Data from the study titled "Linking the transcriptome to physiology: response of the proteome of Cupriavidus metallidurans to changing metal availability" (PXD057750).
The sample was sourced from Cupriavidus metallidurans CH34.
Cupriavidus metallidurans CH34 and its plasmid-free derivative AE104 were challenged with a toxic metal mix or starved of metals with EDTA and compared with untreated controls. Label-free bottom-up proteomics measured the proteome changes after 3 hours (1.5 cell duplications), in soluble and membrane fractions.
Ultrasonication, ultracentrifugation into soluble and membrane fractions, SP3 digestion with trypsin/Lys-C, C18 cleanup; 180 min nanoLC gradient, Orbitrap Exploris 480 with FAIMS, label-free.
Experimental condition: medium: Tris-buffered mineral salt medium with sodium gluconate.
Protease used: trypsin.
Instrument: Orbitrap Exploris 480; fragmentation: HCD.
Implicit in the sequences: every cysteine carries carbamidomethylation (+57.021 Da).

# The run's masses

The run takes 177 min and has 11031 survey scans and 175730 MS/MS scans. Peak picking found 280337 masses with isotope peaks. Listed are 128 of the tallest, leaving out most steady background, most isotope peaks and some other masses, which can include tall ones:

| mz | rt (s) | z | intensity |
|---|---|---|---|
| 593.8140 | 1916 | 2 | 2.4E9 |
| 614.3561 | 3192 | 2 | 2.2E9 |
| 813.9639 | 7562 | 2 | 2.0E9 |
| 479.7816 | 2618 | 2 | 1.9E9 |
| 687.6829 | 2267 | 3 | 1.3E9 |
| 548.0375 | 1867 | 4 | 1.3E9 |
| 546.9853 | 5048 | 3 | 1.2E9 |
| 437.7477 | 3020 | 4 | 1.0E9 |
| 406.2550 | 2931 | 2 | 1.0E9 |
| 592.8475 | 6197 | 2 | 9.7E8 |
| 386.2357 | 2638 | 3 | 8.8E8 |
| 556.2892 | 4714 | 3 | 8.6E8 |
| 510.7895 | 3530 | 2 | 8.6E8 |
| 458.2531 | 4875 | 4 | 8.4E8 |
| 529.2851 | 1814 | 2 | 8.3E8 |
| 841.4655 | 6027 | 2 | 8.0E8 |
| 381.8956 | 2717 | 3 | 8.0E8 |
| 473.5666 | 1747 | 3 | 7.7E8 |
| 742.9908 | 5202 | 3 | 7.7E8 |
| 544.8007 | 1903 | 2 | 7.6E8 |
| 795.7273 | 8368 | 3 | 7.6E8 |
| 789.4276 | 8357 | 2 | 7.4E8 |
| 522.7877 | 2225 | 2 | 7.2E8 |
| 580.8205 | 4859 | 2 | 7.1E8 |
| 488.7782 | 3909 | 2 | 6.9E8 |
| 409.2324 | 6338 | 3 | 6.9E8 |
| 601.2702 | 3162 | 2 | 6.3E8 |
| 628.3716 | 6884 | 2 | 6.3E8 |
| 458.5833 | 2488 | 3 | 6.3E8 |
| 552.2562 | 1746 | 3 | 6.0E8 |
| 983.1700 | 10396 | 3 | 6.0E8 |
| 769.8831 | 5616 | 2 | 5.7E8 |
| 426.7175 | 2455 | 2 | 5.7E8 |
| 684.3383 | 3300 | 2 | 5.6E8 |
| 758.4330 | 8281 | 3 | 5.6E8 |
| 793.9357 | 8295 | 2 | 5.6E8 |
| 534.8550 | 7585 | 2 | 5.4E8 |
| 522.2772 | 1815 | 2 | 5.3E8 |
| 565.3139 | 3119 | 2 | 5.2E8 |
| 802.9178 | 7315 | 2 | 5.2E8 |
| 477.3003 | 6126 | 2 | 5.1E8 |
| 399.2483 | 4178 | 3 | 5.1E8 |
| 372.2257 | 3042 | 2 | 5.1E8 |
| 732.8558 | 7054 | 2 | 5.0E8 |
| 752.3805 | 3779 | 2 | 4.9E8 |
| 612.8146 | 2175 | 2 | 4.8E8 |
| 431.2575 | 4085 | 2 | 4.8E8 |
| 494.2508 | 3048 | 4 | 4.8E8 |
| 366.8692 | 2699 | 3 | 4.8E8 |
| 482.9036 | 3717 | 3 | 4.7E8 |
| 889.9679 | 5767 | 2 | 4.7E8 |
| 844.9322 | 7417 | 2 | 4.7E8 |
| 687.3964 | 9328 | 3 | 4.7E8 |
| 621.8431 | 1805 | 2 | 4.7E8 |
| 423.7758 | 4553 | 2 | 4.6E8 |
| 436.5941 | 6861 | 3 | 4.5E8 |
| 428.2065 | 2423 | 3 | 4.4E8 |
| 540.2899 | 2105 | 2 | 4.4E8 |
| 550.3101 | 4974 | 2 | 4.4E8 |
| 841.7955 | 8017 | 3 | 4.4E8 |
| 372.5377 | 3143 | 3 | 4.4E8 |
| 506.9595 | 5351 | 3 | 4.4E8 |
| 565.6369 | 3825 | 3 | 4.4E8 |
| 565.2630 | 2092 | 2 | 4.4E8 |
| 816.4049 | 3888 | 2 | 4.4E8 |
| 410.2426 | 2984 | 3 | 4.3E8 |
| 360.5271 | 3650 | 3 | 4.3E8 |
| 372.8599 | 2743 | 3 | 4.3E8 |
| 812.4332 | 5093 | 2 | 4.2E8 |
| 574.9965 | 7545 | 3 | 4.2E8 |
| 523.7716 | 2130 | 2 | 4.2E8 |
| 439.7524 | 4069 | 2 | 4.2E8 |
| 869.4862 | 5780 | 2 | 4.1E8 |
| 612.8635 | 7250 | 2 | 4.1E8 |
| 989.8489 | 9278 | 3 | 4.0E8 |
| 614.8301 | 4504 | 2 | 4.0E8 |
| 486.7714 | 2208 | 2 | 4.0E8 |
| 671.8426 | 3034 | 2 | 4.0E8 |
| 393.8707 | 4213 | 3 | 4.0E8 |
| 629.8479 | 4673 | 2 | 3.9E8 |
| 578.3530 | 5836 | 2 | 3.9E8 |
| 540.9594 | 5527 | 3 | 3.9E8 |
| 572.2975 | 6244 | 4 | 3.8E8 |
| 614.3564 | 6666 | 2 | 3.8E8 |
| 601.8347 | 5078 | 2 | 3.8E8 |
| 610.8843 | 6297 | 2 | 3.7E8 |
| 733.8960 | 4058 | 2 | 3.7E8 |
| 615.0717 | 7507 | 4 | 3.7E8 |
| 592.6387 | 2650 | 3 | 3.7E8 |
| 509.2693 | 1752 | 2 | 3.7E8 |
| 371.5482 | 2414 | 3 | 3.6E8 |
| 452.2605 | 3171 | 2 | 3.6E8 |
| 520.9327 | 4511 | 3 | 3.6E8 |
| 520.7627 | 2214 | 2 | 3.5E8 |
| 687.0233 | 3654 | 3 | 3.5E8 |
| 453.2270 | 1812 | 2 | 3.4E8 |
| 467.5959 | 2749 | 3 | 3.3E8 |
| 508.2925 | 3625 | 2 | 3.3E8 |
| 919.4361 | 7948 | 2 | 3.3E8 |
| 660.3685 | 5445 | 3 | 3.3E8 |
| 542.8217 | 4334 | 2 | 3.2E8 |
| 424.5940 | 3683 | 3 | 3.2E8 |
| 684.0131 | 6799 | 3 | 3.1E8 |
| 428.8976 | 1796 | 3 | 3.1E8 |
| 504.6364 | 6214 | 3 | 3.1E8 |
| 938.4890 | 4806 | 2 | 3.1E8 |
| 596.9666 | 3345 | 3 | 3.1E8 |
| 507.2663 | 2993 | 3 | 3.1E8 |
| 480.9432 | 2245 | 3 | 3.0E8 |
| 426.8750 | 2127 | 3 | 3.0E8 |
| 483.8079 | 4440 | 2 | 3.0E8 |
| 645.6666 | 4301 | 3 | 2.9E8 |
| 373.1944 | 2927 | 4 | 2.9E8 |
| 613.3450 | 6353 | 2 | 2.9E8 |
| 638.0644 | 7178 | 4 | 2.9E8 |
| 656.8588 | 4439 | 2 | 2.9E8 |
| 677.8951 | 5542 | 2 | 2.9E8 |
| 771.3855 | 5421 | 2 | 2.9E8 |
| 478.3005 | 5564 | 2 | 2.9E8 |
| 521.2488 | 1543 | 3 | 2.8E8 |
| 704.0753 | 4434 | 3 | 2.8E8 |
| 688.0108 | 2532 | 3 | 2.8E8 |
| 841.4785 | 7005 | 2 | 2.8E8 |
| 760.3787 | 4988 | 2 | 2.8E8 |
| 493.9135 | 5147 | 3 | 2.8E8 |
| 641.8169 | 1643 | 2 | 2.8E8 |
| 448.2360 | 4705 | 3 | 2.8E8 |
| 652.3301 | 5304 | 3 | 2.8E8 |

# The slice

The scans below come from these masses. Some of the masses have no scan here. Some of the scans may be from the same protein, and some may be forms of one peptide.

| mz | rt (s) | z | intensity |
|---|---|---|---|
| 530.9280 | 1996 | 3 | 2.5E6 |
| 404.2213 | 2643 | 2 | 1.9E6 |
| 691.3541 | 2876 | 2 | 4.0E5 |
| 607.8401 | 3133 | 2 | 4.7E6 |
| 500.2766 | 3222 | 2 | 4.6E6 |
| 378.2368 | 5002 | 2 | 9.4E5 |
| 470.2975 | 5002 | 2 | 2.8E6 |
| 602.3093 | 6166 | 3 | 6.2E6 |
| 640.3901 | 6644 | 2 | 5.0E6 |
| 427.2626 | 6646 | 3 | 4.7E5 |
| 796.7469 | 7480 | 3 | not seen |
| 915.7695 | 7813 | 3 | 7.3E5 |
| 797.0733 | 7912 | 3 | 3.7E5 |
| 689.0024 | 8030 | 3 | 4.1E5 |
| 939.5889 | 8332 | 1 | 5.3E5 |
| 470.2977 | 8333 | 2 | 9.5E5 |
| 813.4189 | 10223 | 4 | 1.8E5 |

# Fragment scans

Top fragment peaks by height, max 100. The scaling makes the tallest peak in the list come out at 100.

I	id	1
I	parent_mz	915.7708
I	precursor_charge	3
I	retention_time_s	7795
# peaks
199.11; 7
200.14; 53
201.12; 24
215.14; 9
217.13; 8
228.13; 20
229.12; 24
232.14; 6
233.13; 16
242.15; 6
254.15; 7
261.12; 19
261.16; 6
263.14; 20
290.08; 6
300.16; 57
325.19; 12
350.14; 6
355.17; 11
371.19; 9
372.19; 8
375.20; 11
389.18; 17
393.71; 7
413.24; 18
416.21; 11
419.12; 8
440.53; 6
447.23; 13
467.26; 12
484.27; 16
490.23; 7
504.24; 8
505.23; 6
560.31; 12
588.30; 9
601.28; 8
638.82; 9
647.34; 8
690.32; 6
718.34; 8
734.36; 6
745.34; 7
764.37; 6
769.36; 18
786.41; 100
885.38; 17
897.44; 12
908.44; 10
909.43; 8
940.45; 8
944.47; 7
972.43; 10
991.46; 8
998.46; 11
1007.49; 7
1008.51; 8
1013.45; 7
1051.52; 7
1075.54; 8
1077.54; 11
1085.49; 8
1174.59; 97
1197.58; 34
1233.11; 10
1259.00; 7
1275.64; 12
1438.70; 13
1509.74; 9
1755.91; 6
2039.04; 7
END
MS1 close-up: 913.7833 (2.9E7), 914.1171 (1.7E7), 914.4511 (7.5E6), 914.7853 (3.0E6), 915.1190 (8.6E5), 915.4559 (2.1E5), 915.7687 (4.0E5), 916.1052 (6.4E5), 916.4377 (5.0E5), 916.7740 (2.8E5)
Leading candidate: NIFENPAWYTAYTPYQPEISQGR
Match probability: 0.99
Other contenders: nothing close
Source protein: Glycine dehydrogenase (decarboxylating) (gcvP, Q1LHM2)
Assigned peaks:
m/z 199.11: int TP
m/z 200.14: a2
m/z 201.12: int IS
m/z 228.13: b2
m/z 232.14: y2
m/z 233.13: int PY-CO
m/z 261.12: int PY
m/z 375.20: b3
m/z 389.18: int PYQ
m/z 393.71: y7(2+)
m/z 447.23: y4
m/z 490.23: int TPYQ
m/z 504.24: b4
m/z 560.31: y5
m/z 769.36: b7-NH3
m/z 786.41: y7
m/z 897.44: y8-NH3
m/z 1077.54: y9
m/z 1174.59: y10
m/z 1275.64: y11
m/z 1438.70: y12
m/z 1509.74: y13

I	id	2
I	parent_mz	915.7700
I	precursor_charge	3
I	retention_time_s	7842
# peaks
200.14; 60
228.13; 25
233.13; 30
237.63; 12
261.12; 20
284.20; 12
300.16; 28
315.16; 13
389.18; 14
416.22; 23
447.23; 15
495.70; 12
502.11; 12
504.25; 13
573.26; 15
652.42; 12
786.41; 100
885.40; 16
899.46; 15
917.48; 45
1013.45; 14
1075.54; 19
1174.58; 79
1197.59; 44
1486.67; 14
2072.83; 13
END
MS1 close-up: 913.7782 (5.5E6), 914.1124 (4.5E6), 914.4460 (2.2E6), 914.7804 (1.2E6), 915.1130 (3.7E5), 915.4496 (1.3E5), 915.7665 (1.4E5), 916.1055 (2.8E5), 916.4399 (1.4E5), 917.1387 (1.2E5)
Same precursor as scan 1. Recurring here: that scan's b2, y4, y7 and y10.
Leading candidate: NIFENPAWYTAYTPYQPEISQGR
Match probability: 0.60
Other contenders: nothing close
Source protein: Glycine dehydrogenase (decarboxylating) (gcvP, Q1LHM2), if the peptide is right
Assigned peaks:
m/z 200.14: a2
m/z 228.13: b2
m/z 233.13: int PY-CO
m/z 261.12: int PY
m/z 389.18: int PYQ
m/z 447.23: y4
m/z 786.41: y7
m/z 1174.58: y10

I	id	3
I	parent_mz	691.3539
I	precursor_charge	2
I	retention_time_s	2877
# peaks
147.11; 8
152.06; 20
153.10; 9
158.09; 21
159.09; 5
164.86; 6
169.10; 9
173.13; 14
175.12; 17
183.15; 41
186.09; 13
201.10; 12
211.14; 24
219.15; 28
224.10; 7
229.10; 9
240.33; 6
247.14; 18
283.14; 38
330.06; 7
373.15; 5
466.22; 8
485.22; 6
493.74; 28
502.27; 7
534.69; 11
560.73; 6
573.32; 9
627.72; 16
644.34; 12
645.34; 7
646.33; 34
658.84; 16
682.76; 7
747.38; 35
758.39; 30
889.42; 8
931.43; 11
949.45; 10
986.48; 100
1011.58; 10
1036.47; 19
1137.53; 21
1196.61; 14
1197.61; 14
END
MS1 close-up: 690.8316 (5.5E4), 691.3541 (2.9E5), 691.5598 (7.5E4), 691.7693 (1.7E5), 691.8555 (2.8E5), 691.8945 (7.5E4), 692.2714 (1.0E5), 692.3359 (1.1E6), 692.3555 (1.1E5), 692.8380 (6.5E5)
Leading candidate: NAPLPMNAAAQGAR
Match probability: 0.99
Other contenders: nothing close
Source protein: Glycine dehydrogenase (decarboxylating) (gcvP, Q1LHM2)
Assigned peaks:
m/z 158.09: a2
m/z 175.12: y1
m/z 186.09: b2
m/z 283.14: b3
m/z 485.22: int PMNAA
m/z 493.74: y10(2+)
m/z 502.27: y5
m/z 644.34: y7
m/z 758.39: y8
m/z 889.42: y9
m/z 986.48: y10
m/z 1196.61: y12
m/z 1197.61: y12 M+1

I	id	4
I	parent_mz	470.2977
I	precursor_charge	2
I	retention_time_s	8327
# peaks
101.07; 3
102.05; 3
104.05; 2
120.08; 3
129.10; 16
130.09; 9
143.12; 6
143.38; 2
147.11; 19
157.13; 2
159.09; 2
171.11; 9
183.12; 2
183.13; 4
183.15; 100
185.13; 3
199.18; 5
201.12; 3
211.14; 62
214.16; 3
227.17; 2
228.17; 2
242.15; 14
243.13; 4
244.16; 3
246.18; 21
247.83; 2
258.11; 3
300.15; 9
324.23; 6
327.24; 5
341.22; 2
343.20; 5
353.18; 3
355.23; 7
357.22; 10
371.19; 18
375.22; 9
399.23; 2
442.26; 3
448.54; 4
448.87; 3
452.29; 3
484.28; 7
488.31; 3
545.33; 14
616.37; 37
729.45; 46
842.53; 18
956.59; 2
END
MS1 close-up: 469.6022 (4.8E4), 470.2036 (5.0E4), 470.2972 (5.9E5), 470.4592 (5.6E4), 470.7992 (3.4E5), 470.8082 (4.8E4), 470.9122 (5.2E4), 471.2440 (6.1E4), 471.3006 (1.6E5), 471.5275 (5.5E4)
Leading candidate: ALPLGIEVK
Match probability: 0.99
Other contenders: nothing close
Source protein: Glycine dehydrogenase (decarboxylating) (gcvP, Q1LHM2)
Assigned peaks:
m/z 102.05: immonium E
m/z 129.10: y1-H2O
m/z 130.09: y1-NH3
m/z 147.11: y1
m/z 157.13: a2
m/z 185.13: b2
m/z 228.17: y2-H2O
m/z 246.18: y2
m/z 357.22: y3-H2O
m/z 375.22: y3
m/z 452.29: b5
m/z 488.31: y4
m/z 545.33: y5

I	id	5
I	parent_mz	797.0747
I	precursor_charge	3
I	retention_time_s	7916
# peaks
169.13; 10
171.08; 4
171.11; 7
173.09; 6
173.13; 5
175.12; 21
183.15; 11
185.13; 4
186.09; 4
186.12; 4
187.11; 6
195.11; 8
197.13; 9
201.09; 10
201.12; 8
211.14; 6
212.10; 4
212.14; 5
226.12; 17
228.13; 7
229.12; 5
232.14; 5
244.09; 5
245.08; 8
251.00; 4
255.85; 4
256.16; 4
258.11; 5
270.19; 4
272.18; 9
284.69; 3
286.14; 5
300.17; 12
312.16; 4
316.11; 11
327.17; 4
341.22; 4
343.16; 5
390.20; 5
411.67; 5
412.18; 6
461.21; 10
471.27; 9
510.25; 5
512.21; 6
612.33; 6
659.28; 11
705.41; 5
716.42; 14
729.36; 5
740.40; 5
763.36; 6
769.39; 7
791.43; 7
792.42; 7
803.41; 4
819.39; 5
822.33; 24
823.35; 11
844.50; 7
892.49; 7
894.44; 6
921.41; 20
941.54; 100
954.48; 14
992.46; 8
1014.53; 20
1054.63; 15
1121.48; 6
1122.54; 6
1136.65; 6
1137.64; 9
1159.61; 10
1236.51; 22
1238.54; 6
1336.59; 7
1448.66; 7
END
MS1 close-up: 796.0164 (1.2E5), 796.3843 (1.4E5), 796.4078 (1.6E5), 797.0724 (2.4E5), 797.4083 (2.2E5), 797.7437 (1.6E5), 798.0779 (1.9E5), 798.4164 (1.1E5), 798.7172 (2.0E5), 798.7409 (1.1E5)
Leading candidate: HASN[Deamidated]TFYVAEDVLPQTLEVVR
Match probability: 0.90
Other contenders: nothing close
Source protein: Glycine dehydrogenase (decarboxylating) (gcvP, Q1LHM2)
Assigned peaks:
m/z 171.11: int VA
m/z 173.09: int AE-CO
m/z 175.12: y1
m/z 183.15: int LP-CO
m/z 201.09: int AE
m/z 201.12: int EV-CO
m/z 211.14: int LP
m/z 226.12: int PQ
m/z 229.12: int EV
m/z 245.08: int ED
m/z 316.11: int AED
m/z 327.17: int PQT
m/z 411.67: b7(2+)
m/z 461.21: b8(2+)
m/z 471.27: y8(2+)
m/z 512.21: b5
m/z 659.28: b6
m/z 716.42: y6
m/z 822.33: b7
m/z 844.50: y7
m/z 921.41: b8
m/z 941.54: y8
m/z 992.46: b9
m/z 1054.63: y9
m/z 1121.48: b10
m/z 1136.65: y10-NH3
m/z 1236.51: b11
m/z 1448.66: b13

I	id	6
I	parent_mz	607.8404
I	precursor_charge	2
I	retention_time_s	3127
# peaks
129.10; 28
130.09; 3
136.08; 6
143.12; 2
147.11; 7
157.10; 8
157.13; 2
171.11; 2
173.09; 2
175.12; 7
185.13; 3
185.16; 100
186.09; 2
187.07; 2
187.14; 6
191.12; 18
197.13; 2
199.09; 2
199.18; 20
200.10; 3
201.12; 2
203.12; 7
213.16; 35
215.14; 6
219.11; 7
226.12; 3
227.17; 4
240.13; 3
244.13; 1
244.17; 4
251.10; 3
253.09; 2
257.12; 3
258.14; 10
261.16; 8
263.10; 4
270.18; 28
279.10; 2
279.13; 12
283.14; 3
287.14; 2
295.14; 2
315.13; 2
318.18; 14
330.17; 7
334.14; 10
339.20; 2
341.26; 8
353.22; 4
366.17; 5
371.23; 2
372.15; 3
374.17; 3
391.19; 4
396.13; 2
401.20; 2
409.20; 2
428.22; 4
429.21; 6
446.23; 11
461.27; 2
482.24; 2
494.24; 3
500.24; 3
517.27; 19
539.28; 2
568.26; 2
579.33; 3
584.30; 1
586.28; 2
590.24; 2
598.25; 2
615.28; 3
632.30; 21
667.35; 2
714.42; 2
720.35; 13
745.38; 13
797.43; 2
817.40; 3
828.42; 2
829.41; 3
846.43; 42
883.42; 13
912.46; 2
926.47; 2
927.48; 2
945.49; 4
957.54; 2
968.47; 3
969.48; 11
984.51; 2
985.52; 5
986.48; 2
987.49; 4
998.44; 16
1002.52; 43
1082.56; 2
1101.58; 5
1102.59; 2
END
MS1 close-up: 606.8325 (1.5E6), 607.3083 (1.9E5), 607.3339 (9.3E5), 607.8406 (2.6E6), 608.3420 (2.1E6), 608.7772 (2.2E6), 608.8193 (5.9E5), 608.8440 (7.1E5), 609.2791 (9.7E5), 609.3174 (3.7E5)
Leading candidate: LVGVTIDAQGNK
Match probability: 0.99
Other contenders: nothing close
Source protein: Glycine dehydrogenase (decarboxylating) (gcvP, Q1LHM2)
Assigned peaks:
m/z 129.10: y1-H2O
m/z 130.09: y1-NH3
m/z 147.11: y1
m/z 157.10: int VG
m/z 185.16: a2
m/z 186.09: int QG
m/z 187.07: int DA
m/z 187.14: int TI-CO
m/z 197.13: int TI-H2O
m/z 200.10: int AQ
m/z 201.12: int VT
m/z 213.16: b2
m/z 215.14: int TI
m/z 240.13: int GVT-H2O
m/z 244.13: y2-NH3
m/z 257.12: int AQG
m/z 258.14: int GVT
m/z 261.16: y2
m/z 270.18: b3
m/z 315.13: int DAQ
m/z 318.18: y3
m/z 330.17: int TID
m/z 371.23: int GVTI
m/z 372.15: int DAQG
m/z 401.20: int TIDA
m/z 429.21: y4-NH3
m/z 446.23: y4
m/z 500.24: y5-NH3
m/z 517.27: y5
m/z 632.30: y6
m/z 745.38: y7
m/z 828.42: y8-H2O
m/z 829.41: y8-NH3
m/z 846.43: y8
m/z 927.48: y9-H2O
m/z 945.49: y9
m/z 984.51: y10-H2O
m/z 1002.52: y10
m/z 1101.58: y11
Probable second peptide in the scan: AFDYISESER (2+, m/z 608.78): y1 175.12, b2 219.11, b3 334.14, y3 391.19, y6 720.35, y7 883.42, y8 998.44

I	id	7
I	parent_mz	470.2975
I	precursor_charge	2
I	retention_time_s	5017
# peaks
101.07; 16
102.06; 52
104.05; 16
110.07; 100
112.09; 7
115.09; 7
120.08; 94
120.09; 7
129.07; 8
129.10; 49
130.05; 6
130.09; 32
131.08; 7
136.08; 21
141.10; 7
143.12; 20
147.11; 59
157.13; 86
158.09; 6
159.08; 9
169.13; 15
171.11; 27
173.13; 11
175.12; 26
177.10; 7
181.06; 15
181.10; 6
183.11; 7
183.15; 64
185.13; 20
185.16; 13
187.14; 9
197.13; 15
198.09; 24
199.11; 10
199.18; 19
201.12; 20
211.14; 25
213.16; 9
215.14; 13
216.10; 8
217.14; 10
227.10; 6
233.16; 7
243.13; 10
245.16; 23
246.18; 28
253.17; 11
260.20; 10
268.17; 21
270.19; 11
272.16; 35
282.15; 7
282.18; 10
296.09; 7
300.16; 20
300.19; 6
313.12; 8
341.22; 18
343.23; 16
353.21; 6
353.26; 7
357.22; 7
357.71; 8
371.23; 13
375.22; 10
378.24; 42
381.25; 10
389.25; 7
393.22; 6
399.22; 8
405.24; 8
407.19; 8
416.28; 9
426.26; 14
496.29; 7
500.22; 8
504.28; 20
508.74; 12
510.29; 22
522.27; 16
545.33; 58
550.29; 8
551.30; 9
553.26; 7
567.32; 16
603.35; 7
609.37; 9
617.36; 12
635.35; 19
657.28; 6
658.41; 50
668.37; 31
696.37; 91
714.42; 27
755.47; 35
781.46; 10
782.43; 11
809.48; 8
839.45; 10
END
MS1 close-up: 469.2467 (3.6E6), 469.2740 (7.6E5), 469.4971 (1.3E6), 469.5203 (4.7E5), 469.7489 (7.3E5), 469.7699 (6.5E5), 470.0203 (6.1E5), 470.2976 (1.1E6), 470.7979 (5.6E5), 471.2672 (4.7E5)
Same precursor as scan 4, but 55 min earlier. Shared peaks include scan 4's b2, y1, y2, y3 and y5.
Leading candidate: ALPLGIEVK
Match probability: 0.99
Other contenders: nothing close
Source protein: Glycine dehydrogenase (decarboxylating) (gcvP, Q1LHM2)
Assigned peaks:
m/z 102.06: immonium E
m/z 129.10: y1-H2O
m/z 130.09: y1-NH3
m/z 147.11: y1
m/z 157.13: a2
m/z 185.13: b2
m/z 246.18: y2
m/z 268.17: int PLG
m/z 282.15: int GIE-H2O
m/z 282.18: b3
m/z 300.16: int GIE
m/z 357.22: y3-H2O
m/z 375.22: y3
m/z 378.24: y7(2+)
m/z 381.25: int LPLG
m/z 399.22: int GIEV
m/z 510.29: int PLGIE
m/z 545.33: y5
m/z 658.41: y6
m/z 755.47: y7

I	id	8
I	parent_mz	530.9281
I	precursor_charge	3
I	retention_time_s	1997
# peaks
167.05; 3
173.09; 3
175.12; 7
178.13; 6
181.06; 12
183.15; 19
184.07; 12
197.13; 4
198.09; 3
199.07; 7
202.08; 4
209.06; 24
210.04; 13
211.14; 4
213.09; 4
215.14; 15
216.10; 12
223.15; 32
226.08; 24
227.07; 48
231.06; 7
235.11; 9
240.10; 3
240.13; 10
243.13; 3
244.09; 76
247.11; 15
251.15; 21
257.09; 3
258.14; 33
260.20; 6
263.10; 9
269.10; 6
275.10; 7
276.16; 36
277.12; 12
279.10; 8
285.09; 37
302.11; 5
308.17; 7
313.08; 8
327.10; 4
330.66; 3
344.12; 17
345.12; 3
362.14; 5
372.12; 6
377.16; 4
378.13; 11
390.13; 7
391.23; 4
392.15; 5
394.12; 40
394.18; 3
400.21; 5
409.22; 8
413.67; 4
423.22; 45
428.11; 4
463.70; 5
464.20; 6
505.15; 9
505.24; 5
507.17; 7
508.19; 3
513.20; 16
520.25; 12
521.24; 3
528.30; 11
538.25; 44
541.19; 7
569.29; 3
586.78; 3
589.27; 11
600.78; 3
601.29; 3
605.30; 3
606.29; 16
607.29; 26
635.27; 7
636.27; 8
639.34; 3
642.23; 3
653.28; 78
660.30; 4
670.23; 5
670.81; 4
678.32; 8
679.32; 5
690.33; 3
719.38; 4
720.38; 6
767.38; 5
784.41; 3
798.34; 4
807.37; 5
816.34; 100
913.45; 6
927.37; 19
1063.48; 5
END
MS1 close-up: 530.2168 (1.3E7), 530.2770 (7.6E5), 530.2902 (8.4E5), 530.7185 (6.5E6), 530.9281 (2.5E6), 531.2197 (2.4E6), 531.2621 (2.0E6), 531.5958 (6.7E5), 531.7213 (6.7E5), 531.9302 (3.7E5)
Leading candidate: HIGPDSAEQQHMLK
Match probability: 0.90
Other contenders: nothing close
Source protein: Glycine dehydrogenase (decarboxylating) (gcvP, Q1LHM2)
Assigned peaks:
m/z 223.15: a2
m/z 251.15: b2
m/z 260.20: y2
m/z 308.17: b3
m/z 330.66: b7-H2O(2+)
m/z 391.23: y3
m/z 520.25: b5
m/z 528.30: y4
m/z 589.27: b6-H2O
m/z 600.78: b11(2+)
m/z 607.29: b6
m/z 639.34: y5-NH3
m/z 660.30: b7-H2O
m/z 670.81: y12(2+)
m/z 678.32: b7
m/z 767.38: y6-NH3
m/z 784.41: y6
m/z 807.37: b8
m/z 913.45: y7
m/z 1063.48: b10
Probable second peptide in the scan: DQYDDFEK (2+, m/z 530.22): b2 244.09, y2 276.16, y3 423.22, y4 538.25, y5 653.28, y6 816.34

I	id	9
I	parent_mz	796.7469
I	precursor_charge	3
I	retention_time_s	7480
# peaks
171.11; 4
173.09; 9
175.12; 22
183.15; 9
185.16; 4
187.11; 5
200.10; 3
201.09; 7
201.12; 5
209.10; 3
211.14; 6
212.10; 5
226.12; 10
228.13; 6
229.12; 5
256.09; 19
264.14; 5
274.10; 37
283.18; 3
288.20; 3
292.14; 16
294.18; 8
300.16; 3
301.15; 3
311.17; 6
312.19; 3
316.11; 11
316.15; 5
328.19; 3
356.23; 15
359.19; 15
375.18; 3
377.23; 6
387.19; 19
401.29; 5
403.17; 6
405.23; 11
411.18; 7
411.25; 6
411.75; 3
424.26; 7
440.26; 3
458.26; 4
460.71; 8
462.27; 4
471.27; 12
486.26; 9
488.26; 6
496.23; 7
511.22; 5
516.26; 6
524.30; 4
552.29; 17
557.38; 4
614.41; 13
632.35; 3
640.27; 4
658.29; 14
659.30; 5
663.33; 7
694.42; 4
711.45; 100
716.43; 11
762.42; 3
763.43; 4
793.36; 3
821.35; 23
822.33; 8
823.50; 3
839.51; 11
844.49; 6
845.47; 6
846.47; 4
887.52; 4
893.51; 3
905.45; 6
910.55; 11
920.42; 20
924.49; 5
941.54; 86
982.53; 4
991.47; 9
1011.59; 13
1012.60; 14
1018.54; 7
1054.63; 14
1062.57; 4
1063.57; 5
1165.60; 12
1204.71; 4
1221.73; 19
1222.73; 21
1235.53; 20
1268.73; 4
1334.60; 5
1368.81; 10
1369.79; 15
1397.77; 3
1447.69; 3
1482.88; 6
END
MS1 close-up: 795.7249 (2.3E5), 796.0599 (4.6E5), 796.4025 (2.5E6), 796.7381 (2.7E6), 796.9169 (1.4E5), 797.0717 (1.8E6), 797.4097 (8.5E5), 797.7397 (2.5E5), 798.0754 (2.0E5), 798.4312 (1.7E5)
Relative to scan 5, the neutral mass is about 0.98 Da lighter. The peaks in common include scan 5's y1, y6, y7, y8, y8(2+) and y9. Moved by the same mass, divided by the ion's charge: scan 5's b5 to 511.22, b6 to 658.29, b7 to 821.35, b7(2+) to 411.18, b8 to 920.42.
Leading candidate: HASNTFYVAEDVLPQTLEVVR
Match probability: 0.99
Other contenders: nothing close
Source protein: Glycine dehydrogenase (decarboxylating) (gcvP, Q1LHM2)
Assigned peaks:
m/z 175.12: y1
m/z 209.10: b2
m/z 300.16: int VAE
m/z 316.11: int AED
m/z 328.19: int DVL
m/z 356.23: y3-NH3
m/z 411.18: b7(2+)
m/z 460.71: b8(2+)
m/z 462.27: y8-H2O(2+)
m/z 471.27: y8(2+)
m/z 496.23: b9(2+)
m/z 511.22: b5
m/z 640.27: b6-H2O
m/z 658.29: b6
m/z 716.43: y6
m/z 793.36: a7
m/z 821.35: b7
m/z 844.49: y7
m/z 920.42: b8
m/z 941.54: y8
m/z 991.47: b9
m/z 1054.63: y9
m/z 1235.53: b11
m/z 1268.73: y11
m/z 1334.60: b12
m/z 1397.77: y12
m/z 1447.69: b13
Probable second peptide in the scan: ASDLVQPGHIFPLTAQPGGVLIR (3+, m/z 796.11): b3 274.10, y2 288.20, b4 387.19, y3 401.29, b5 486.26, y5 557.38, y7 711.45, y8 839.51, b9 905.45, y9 910.55, y10 1011.59, b10 1018.54, b11 1165.60, y12 1221.73

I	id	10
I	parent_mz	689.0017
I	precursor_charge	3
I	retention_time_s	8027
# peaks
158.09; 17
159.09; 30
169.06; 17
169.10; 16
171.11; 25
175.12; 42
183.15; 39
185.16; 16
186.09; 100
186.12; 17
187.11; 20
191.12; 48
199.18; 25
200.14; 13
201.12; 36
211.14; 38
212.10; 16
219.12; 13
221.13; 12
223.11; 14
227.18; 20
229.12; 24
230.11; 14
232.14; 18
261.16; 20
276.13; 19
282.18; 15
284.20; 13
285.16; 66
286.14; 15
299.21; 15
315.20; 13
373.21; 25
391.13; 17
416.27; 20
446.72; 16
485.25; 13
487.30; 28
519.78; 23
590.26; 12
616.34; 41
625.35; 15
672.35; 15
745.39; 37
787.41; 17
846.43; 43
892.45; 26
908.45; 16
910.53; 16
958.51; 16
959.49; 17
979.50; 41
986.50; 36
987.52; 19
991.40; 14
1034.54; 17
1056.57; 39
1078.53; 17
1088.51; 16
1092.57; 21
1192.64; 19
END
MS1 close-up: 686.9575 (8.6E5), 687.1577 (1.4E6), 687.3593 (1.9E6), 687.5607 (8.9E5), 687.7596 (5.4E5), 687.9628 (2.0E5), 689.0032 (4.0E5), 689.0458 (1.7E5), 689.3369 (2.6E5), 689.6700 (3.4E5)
Leading candidate: DGMSLGEFTAPLTEEAALGR
Match probability: 0.90
Other contenders: nothing close
Source protein: Glycine dehydrogenase (decarboxylating) (gcvP, Q1LHM2)
Assigned peaks:
m/z 158.09: y1-NH3
m/z 175.12: y1
m/z 232.14: y2
m/z 282.18: int APL
m/z 391.13: b4
m/z 416.27: y4
m/z 487.30: y5
m/z 519.78: y10-H2O(2+)
m/z 616.34: y6
m/z 745.39: y7
m/z 846.43: y8
m/z 1056.57: y10

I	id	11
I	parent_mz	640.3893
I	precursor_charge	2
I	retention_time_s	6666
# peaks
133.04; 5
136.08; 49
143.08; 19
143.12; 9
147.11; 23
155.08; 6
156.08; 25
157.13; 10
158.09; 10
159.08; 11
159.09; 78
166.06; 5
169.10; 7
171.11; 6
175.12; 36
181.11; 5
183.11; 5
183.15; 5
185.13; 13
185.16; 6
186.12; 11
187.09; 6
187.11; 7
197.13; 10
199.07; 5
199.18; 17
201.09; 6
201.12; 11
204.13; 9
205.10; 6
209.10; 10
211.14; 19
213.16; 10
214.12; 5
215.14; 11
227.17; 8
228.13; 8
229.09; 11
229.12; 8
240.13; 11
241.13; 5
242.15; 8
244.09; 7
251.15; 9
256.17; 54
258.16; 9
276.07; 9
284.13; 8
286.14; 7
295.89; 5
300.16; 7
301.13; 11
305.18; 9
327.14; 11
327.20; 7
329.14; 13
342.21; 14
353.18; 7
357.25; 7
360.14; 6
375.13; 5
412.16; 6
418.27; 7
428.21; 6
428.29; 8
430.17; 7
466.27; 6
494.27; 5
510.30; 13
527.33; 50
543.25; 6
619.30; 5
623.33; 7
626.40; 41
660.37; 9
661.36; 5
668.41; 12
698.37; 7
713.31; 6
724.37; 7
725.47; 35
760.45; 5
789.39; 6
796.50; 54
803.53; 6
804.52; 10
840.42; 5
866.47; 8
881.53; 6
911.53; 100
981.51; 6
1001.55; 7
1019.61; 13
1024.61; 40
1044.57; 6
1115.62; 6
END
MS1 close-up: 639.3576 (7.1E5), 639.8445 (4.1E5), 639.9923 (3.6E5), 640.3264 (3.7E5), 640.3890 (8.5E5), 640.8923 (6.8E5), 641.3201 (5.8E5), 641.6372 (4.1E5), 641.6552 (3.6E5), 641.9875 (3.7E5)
Leading candidate: AALIDAVVPAAIR
Match probability: 0.99
Other contenders: nothing close
Source protein: Glycine dehydrogenase (decarboxylating) (gcvP, Q1LHM2)
Assigned peaks:
m/z 143.08: b2
m/z 158.09: y1-NH3
m/z 175.12: y1
m/z 240.13: int PAA
m/z 256.17: b3
m/z 286.14: int DAV
m/z 342.21: int LID
m/z 510.30: y5-NH3
m/z 527.33: y5
m/z 626.40: y6
m/z 725.47: y7
m/z 796.50: y8
m/z 911.53: y9
m/z 1024.61: y10

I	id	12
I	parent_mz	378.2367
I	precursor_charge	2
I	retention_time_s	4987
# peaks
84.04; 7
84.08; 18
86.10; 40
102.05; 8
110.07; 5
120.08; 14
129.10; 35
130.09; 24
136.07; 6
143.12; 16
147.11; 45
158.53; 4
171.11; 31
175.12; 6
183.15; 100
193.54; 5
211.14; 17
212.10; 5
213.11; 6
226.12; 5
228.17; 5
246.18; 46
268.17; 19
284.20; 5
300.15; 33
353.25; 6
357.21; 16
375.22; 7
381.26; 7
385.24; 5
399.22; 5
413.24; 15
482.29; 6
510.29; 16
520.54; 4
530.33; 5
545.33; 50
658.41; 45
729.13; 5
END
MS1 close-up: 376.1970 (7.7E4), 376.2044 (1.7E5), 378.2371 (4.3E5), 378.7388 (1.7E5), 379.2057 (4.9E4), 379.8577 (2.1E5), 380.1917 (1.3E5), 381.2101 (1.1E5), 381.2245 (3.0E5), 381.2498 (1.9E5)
Compared with scan 7, the neutral mass is about 184.12 Da lighter. The two peak together, so the shorter may have broken off the longer in the ion source. The peaks in common include scan 7's y1, y2, y3, y5 and y6.
Leading candidate: PLGIEVK
Match probability: 0.99
Other contenders: nothing close
Source protein: Glycine dehydrogenase (decarboxylating) (gcvP, Q1LHM2)
Assigned peaks:
m/z 84.04: immonium E-H2O
m/z 84.08: immonium K-NH3
m/z 86.10: immonium L/I
m/z 102.05: immonium E
m/z 129.10: y1-H2O
m/z 130.09: y1-NH3
m/z 143.12: int LG-CO
m/z 147.11: y1
m/z 171.11: int LG
m/z 183.15: a2
m/z 211.14: b2
m/z 228.17: y2-H2O
m/z 246.18: y2
m/z 268.17: b3
m/z 284.20: int LGI
m/z 300.15: int GIE
m/z 353.25: a4
m/z 357.21: y3-H2O
m/z 375.22: y3
m/z 381.26: b4
m/z 399.22: int GIEV
m/z 413.24: int LGIE
m/z 482.29: a5
m/z 510.29: b5
m/z 545.33: y5
m/z 658.41: y6

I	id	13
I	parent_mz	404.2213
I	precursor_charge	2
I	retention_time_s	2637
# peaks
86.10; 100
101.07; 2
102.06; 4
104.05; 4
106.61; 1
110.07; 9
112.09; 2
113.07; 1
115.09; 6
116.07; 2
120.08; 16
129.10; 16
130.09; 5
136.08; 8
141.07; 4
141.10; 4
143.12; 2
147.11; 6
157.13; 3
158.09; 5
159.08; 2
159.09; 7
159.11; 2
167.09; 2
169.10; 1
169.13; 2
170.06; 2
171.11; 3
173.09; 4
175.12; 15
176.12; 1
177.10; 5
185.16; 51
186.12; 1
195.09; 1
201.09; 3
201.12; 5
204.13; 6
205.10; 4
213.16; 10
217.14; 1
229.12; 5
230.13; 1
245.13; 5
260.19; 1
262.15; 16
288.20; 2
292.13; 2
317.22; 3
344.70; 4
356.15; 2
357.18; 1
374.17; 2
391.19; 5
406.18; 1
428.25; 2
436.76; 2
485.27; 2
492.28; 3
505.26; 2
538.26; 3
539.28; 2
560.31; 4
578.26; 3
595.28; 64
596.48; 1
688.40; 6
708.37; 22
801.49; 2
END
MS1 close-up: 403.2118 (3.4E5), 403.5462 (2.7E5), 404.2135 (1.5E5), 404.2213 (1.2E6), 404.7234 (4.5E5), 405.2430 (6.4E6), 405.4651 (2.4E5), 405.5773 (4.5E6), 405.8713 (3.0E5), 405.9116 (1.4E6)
Leading candidate: VLGFESR
Match probability: 0.99
Other contenders: nothing close
Source protein: Glycine dehydrogenase (decarboxylating) (gcvP, Q1LHM2)
Assigned peaks:
m/z 86.10: immonium L/I
m/z 102.06: immonium E
m/z 112.09: immonium R-NH3
m/z 120.08: immonium F
m/z 143.12: int LG-CO
m/z 158.09: y1-NH3
m/z 171.11: int LG
m/z 175.12: y1
m/z 177.10: int GF-CO
m/z 185.16: a2
m/z 205.10: int GF
m/z 213.16: b2
m/z 245.13: y2-NH3
m/z 262.15: y2
m/z 374.17: y3-NH3
m/z 391.19: y3
m/z 538.26: y4
m/z 578.26: y5-NH3
m/z 595.28: y5
m/z 708.37: y6

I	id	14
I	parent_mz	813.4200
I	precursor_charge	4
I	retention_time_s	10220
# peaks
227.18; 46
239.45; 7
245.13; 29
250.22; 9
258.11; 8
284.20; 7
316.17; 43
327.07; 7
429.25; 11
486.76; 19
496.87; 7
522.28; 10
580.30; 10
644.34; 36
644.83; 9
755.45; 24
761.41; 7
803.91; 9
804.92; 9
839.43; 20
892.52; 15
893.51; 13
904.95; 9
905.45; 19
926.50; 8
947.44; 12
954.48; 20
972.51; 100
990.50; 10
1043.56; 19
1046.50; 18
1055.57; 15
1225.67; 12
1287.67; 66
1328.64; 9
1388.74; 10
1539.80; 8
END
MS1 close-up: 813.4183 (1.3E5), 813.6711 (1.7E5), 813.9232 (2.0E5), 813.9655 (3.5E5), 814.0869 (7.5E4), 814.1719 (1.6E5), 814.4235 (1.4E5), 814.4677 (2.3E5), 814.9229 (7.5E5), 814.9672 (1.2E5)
Leading candidate: ATSNICTAQVLLAVMASMYAVYHGPQGLKR
Match probability: 0.90
Other contenders: nothing close
Source protein: Glycine dehydrogenase (decarboxylating) (gcvP, Q1LHM2)
Assigned peaks:
m/z 284.20: int LAV
m/z 755.45: y7
m/z 803.91: y14(2+)
m/z 839.43: y15(2+)
m/z 892.52: y8
m/z 904.95: y16(2+)
m/z 905.45: y16(2+) M+1
m/z 947.44: b9
m/z 954.48: y17(2+)
m/z 1046.50: b10
m/z 1055.57: y9
m/z 1225.67: y11
m/z 1388.74: y12
m/z 1539.80: y28(2+)

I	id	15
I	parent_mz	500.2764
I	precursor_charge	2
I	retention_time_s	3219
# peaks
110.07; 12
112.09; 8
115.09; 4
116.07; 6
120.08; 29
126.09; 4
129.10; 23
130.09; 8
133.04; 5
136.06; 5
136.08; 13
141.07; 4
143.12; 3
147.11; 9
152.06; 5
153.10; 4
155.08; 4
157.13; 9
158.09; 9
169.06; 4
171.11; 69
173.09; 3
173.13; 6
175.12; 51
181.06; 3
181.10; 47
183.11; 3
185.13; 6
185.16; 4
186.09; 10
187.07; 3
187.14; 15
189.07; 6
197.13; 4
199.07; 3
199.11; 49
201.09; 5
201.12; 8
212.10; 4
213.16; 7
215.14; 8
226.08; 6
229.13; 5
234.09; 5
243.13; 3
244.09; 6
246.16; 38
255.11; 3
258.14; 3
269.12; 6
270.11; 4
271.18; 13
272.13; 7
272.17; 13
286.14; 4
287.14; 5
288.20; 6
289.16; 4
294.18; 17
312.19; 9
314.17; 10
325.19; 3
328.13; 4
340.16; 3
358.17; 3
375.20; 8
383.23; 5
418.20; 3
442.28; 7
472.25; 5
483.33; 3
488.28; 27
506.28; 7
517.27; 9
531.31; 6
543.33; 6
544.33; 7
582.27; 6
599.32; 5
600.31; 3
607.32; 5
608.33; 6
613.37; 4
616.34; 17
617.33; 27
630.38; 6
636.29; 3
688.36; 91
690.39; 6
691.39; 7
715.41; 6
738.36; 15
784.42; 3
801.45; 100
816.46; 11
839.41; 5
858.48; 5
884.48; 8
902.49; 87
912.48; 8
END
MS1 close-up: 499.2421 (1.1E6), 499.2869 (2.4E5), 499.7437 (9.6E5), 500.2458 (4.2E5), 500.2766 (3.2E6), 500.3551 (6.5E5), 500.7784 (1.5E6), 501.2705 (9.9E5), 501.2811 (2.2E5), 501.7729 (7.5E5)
Leading candidate: PTLAELEAR
Match probability: 0.99
Other contenders: nothing close
Source protein: Glycine dehydrogenase (decarboxylating) (gcvP, Q1LHM2)
Assigned peaks:
m/z 112.09: immonium R-NH3
m/z 157.13: int LA-CO
m/z 158.09: y1-NH3
m/z 171.11: a2
m/z 173.09: int AE-CO
m/z 175.12: y1
m/z 181.10: b2-H2O
m/z 185.13: int LA
m/z 187.14: int TL-CO
m/z 197.13: int TL-H2O
m/z 199.11: b2
m/z 201.09: int AE
m/z 215.14: int TL
m/z 229.13: y2-NH3
m/z 243.13: int EL
m/z 246.16: y2
m/z 294.18: b3-H2O
m/z 312.19: b3
m/z 314.17: int LAE
m/z 358.17: y3-NH3
m/z 375.20: y3
m/z 383.23: b4
m/z 488.28: y4
m/z 599.32: y5-H2O
m/z 617.33: y5
m/z 688.36: y6
m/z 784.42: y7-NH3
m/z 801.45: y7
m/z 884.48: y8-H2O
m/z 902.49: y8

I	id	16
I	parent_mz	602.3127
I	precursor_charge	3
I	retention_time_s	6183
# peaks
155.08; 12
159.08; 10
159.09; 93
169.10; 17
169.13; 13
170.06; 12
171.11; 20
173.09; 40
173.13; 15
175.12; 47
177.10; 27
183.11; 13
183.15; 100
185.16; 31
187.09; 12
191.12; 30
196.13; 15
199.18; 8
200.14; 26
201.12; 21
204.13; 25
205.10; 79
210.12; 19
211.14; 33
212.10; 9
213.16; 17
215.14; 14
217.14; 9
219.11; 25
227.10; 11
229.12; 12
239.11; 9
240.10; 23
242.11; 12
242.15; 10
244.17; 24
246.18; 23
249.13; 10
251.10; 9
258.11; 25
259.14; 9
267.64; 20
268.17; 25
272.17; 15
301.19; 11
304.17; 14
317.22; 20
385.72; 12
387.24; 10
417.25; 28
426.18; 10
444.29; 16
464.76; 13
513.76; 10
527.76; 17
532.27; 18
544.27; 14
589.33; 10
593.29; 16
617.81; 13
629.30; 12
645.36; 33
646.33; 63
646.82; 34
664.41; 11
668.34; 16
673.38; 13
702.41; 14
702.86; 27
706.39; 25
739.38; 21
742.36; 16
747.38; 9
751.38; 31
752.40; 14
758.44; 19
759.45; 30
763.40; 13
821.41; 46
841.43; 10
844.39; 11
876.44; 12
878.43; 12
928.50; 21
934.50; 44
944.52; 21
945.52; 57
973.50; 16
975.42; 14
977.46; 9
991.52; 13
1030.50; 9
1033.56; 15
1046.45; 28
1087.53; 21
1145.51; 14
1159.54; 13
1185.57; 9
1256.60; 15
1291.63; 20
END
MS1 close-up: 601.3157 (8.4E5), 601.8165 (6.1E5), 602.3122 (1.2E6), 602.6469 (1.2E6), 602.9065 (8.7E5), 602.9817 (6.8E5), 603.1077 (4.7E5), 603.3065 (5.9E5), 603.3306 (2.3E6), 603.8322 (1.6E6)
Leading candidate: FGVPLGFGGPHAGYMAVK
Match probability: 0.99
Other contenders: nothing close
Source protein: Glycine dehydrogenase (decarboxylating) (gcvP, Q1LHM2)
Assigned peaks:
m/z 177.10: a2
m/z 187.09: b2-H2O
m/z 205.10: b2
m/z 246.18: y2
m/z 304.17: b3
m/z 544.27: y11(2+)
m/z 617.81: y12(2+)
m/z 668.34: y6
m/z 702.86: y14(2+)
m/z 739.38: y7
m/z 751.38: y15(2+)
m/z 876.44: y8
m/z 973.50: y9
m/z 1030.50: y10
m/z 1087.53: y11
m/z 1291.63: y13

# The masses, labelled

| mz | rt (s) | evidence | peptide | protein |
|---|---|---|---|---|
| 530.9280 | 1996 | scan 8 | HIGPDSAEQQHMLK | gcvP |
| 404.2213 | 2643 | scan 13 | VLGFESR | gcvP |
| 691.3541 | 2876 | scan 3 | NAPLPMNAAAQGAR | gcvP |
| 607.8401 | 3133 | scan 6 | LVGVTIDAQGNK | gcvP |
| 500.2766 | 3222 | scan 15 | PTLAELEAR | gcvP |
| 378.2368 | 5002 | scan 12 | PLGIEVK | gcvP |
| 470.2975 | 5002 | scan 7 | ALPLGIEVK | gcvP |
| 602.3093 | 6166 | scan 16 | FGVPLGFGGPHAGYMAVK | gcvP |
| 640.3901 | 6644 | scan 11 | AALIDAVVPAAIR | gcvP |
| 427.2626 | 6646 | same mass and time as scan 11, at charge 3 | AALIDAVVPAAIR | gcvP |
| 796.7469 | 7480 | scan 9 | HASNTFYVAEDVLPQTLEVVR | gcvP |
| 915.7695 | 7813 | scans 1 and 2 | NIFENPAWYTAYTPYQPEISQGR | gcvP |
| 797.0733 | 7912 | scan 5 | HASN[Deamidated]TFYVAEDVLPQTLEVVR | gcvP |
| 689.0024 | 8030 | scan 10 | DGMSLGEFTAPLTEEAALGR | gcvP |
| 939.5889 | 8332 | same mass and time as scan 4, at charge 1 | ALPLGIEVK | gcvP |
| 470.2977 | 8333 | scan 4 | ALPLGIEVK | gcvP |
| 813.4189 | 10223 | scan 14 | ATSNICTAQVLLAVMASMYAVYHGPQGLKR | gcvP |

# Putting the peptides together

- Scans 1, 3, 4, 5, 6, 7, 8, 9, 10, 11, 12, 13, 14, 15 and 16: 13 peptides of Glycine dehydrogenase (decarboxylating) (gcvP, Q1LHM2). These scans cover residues 2-24, 31-64, 67-86, 117-139, 183-203, 206-214, 287-304, 315-326 and 344-373 of its 974 residues. Scan 2 may belong here too.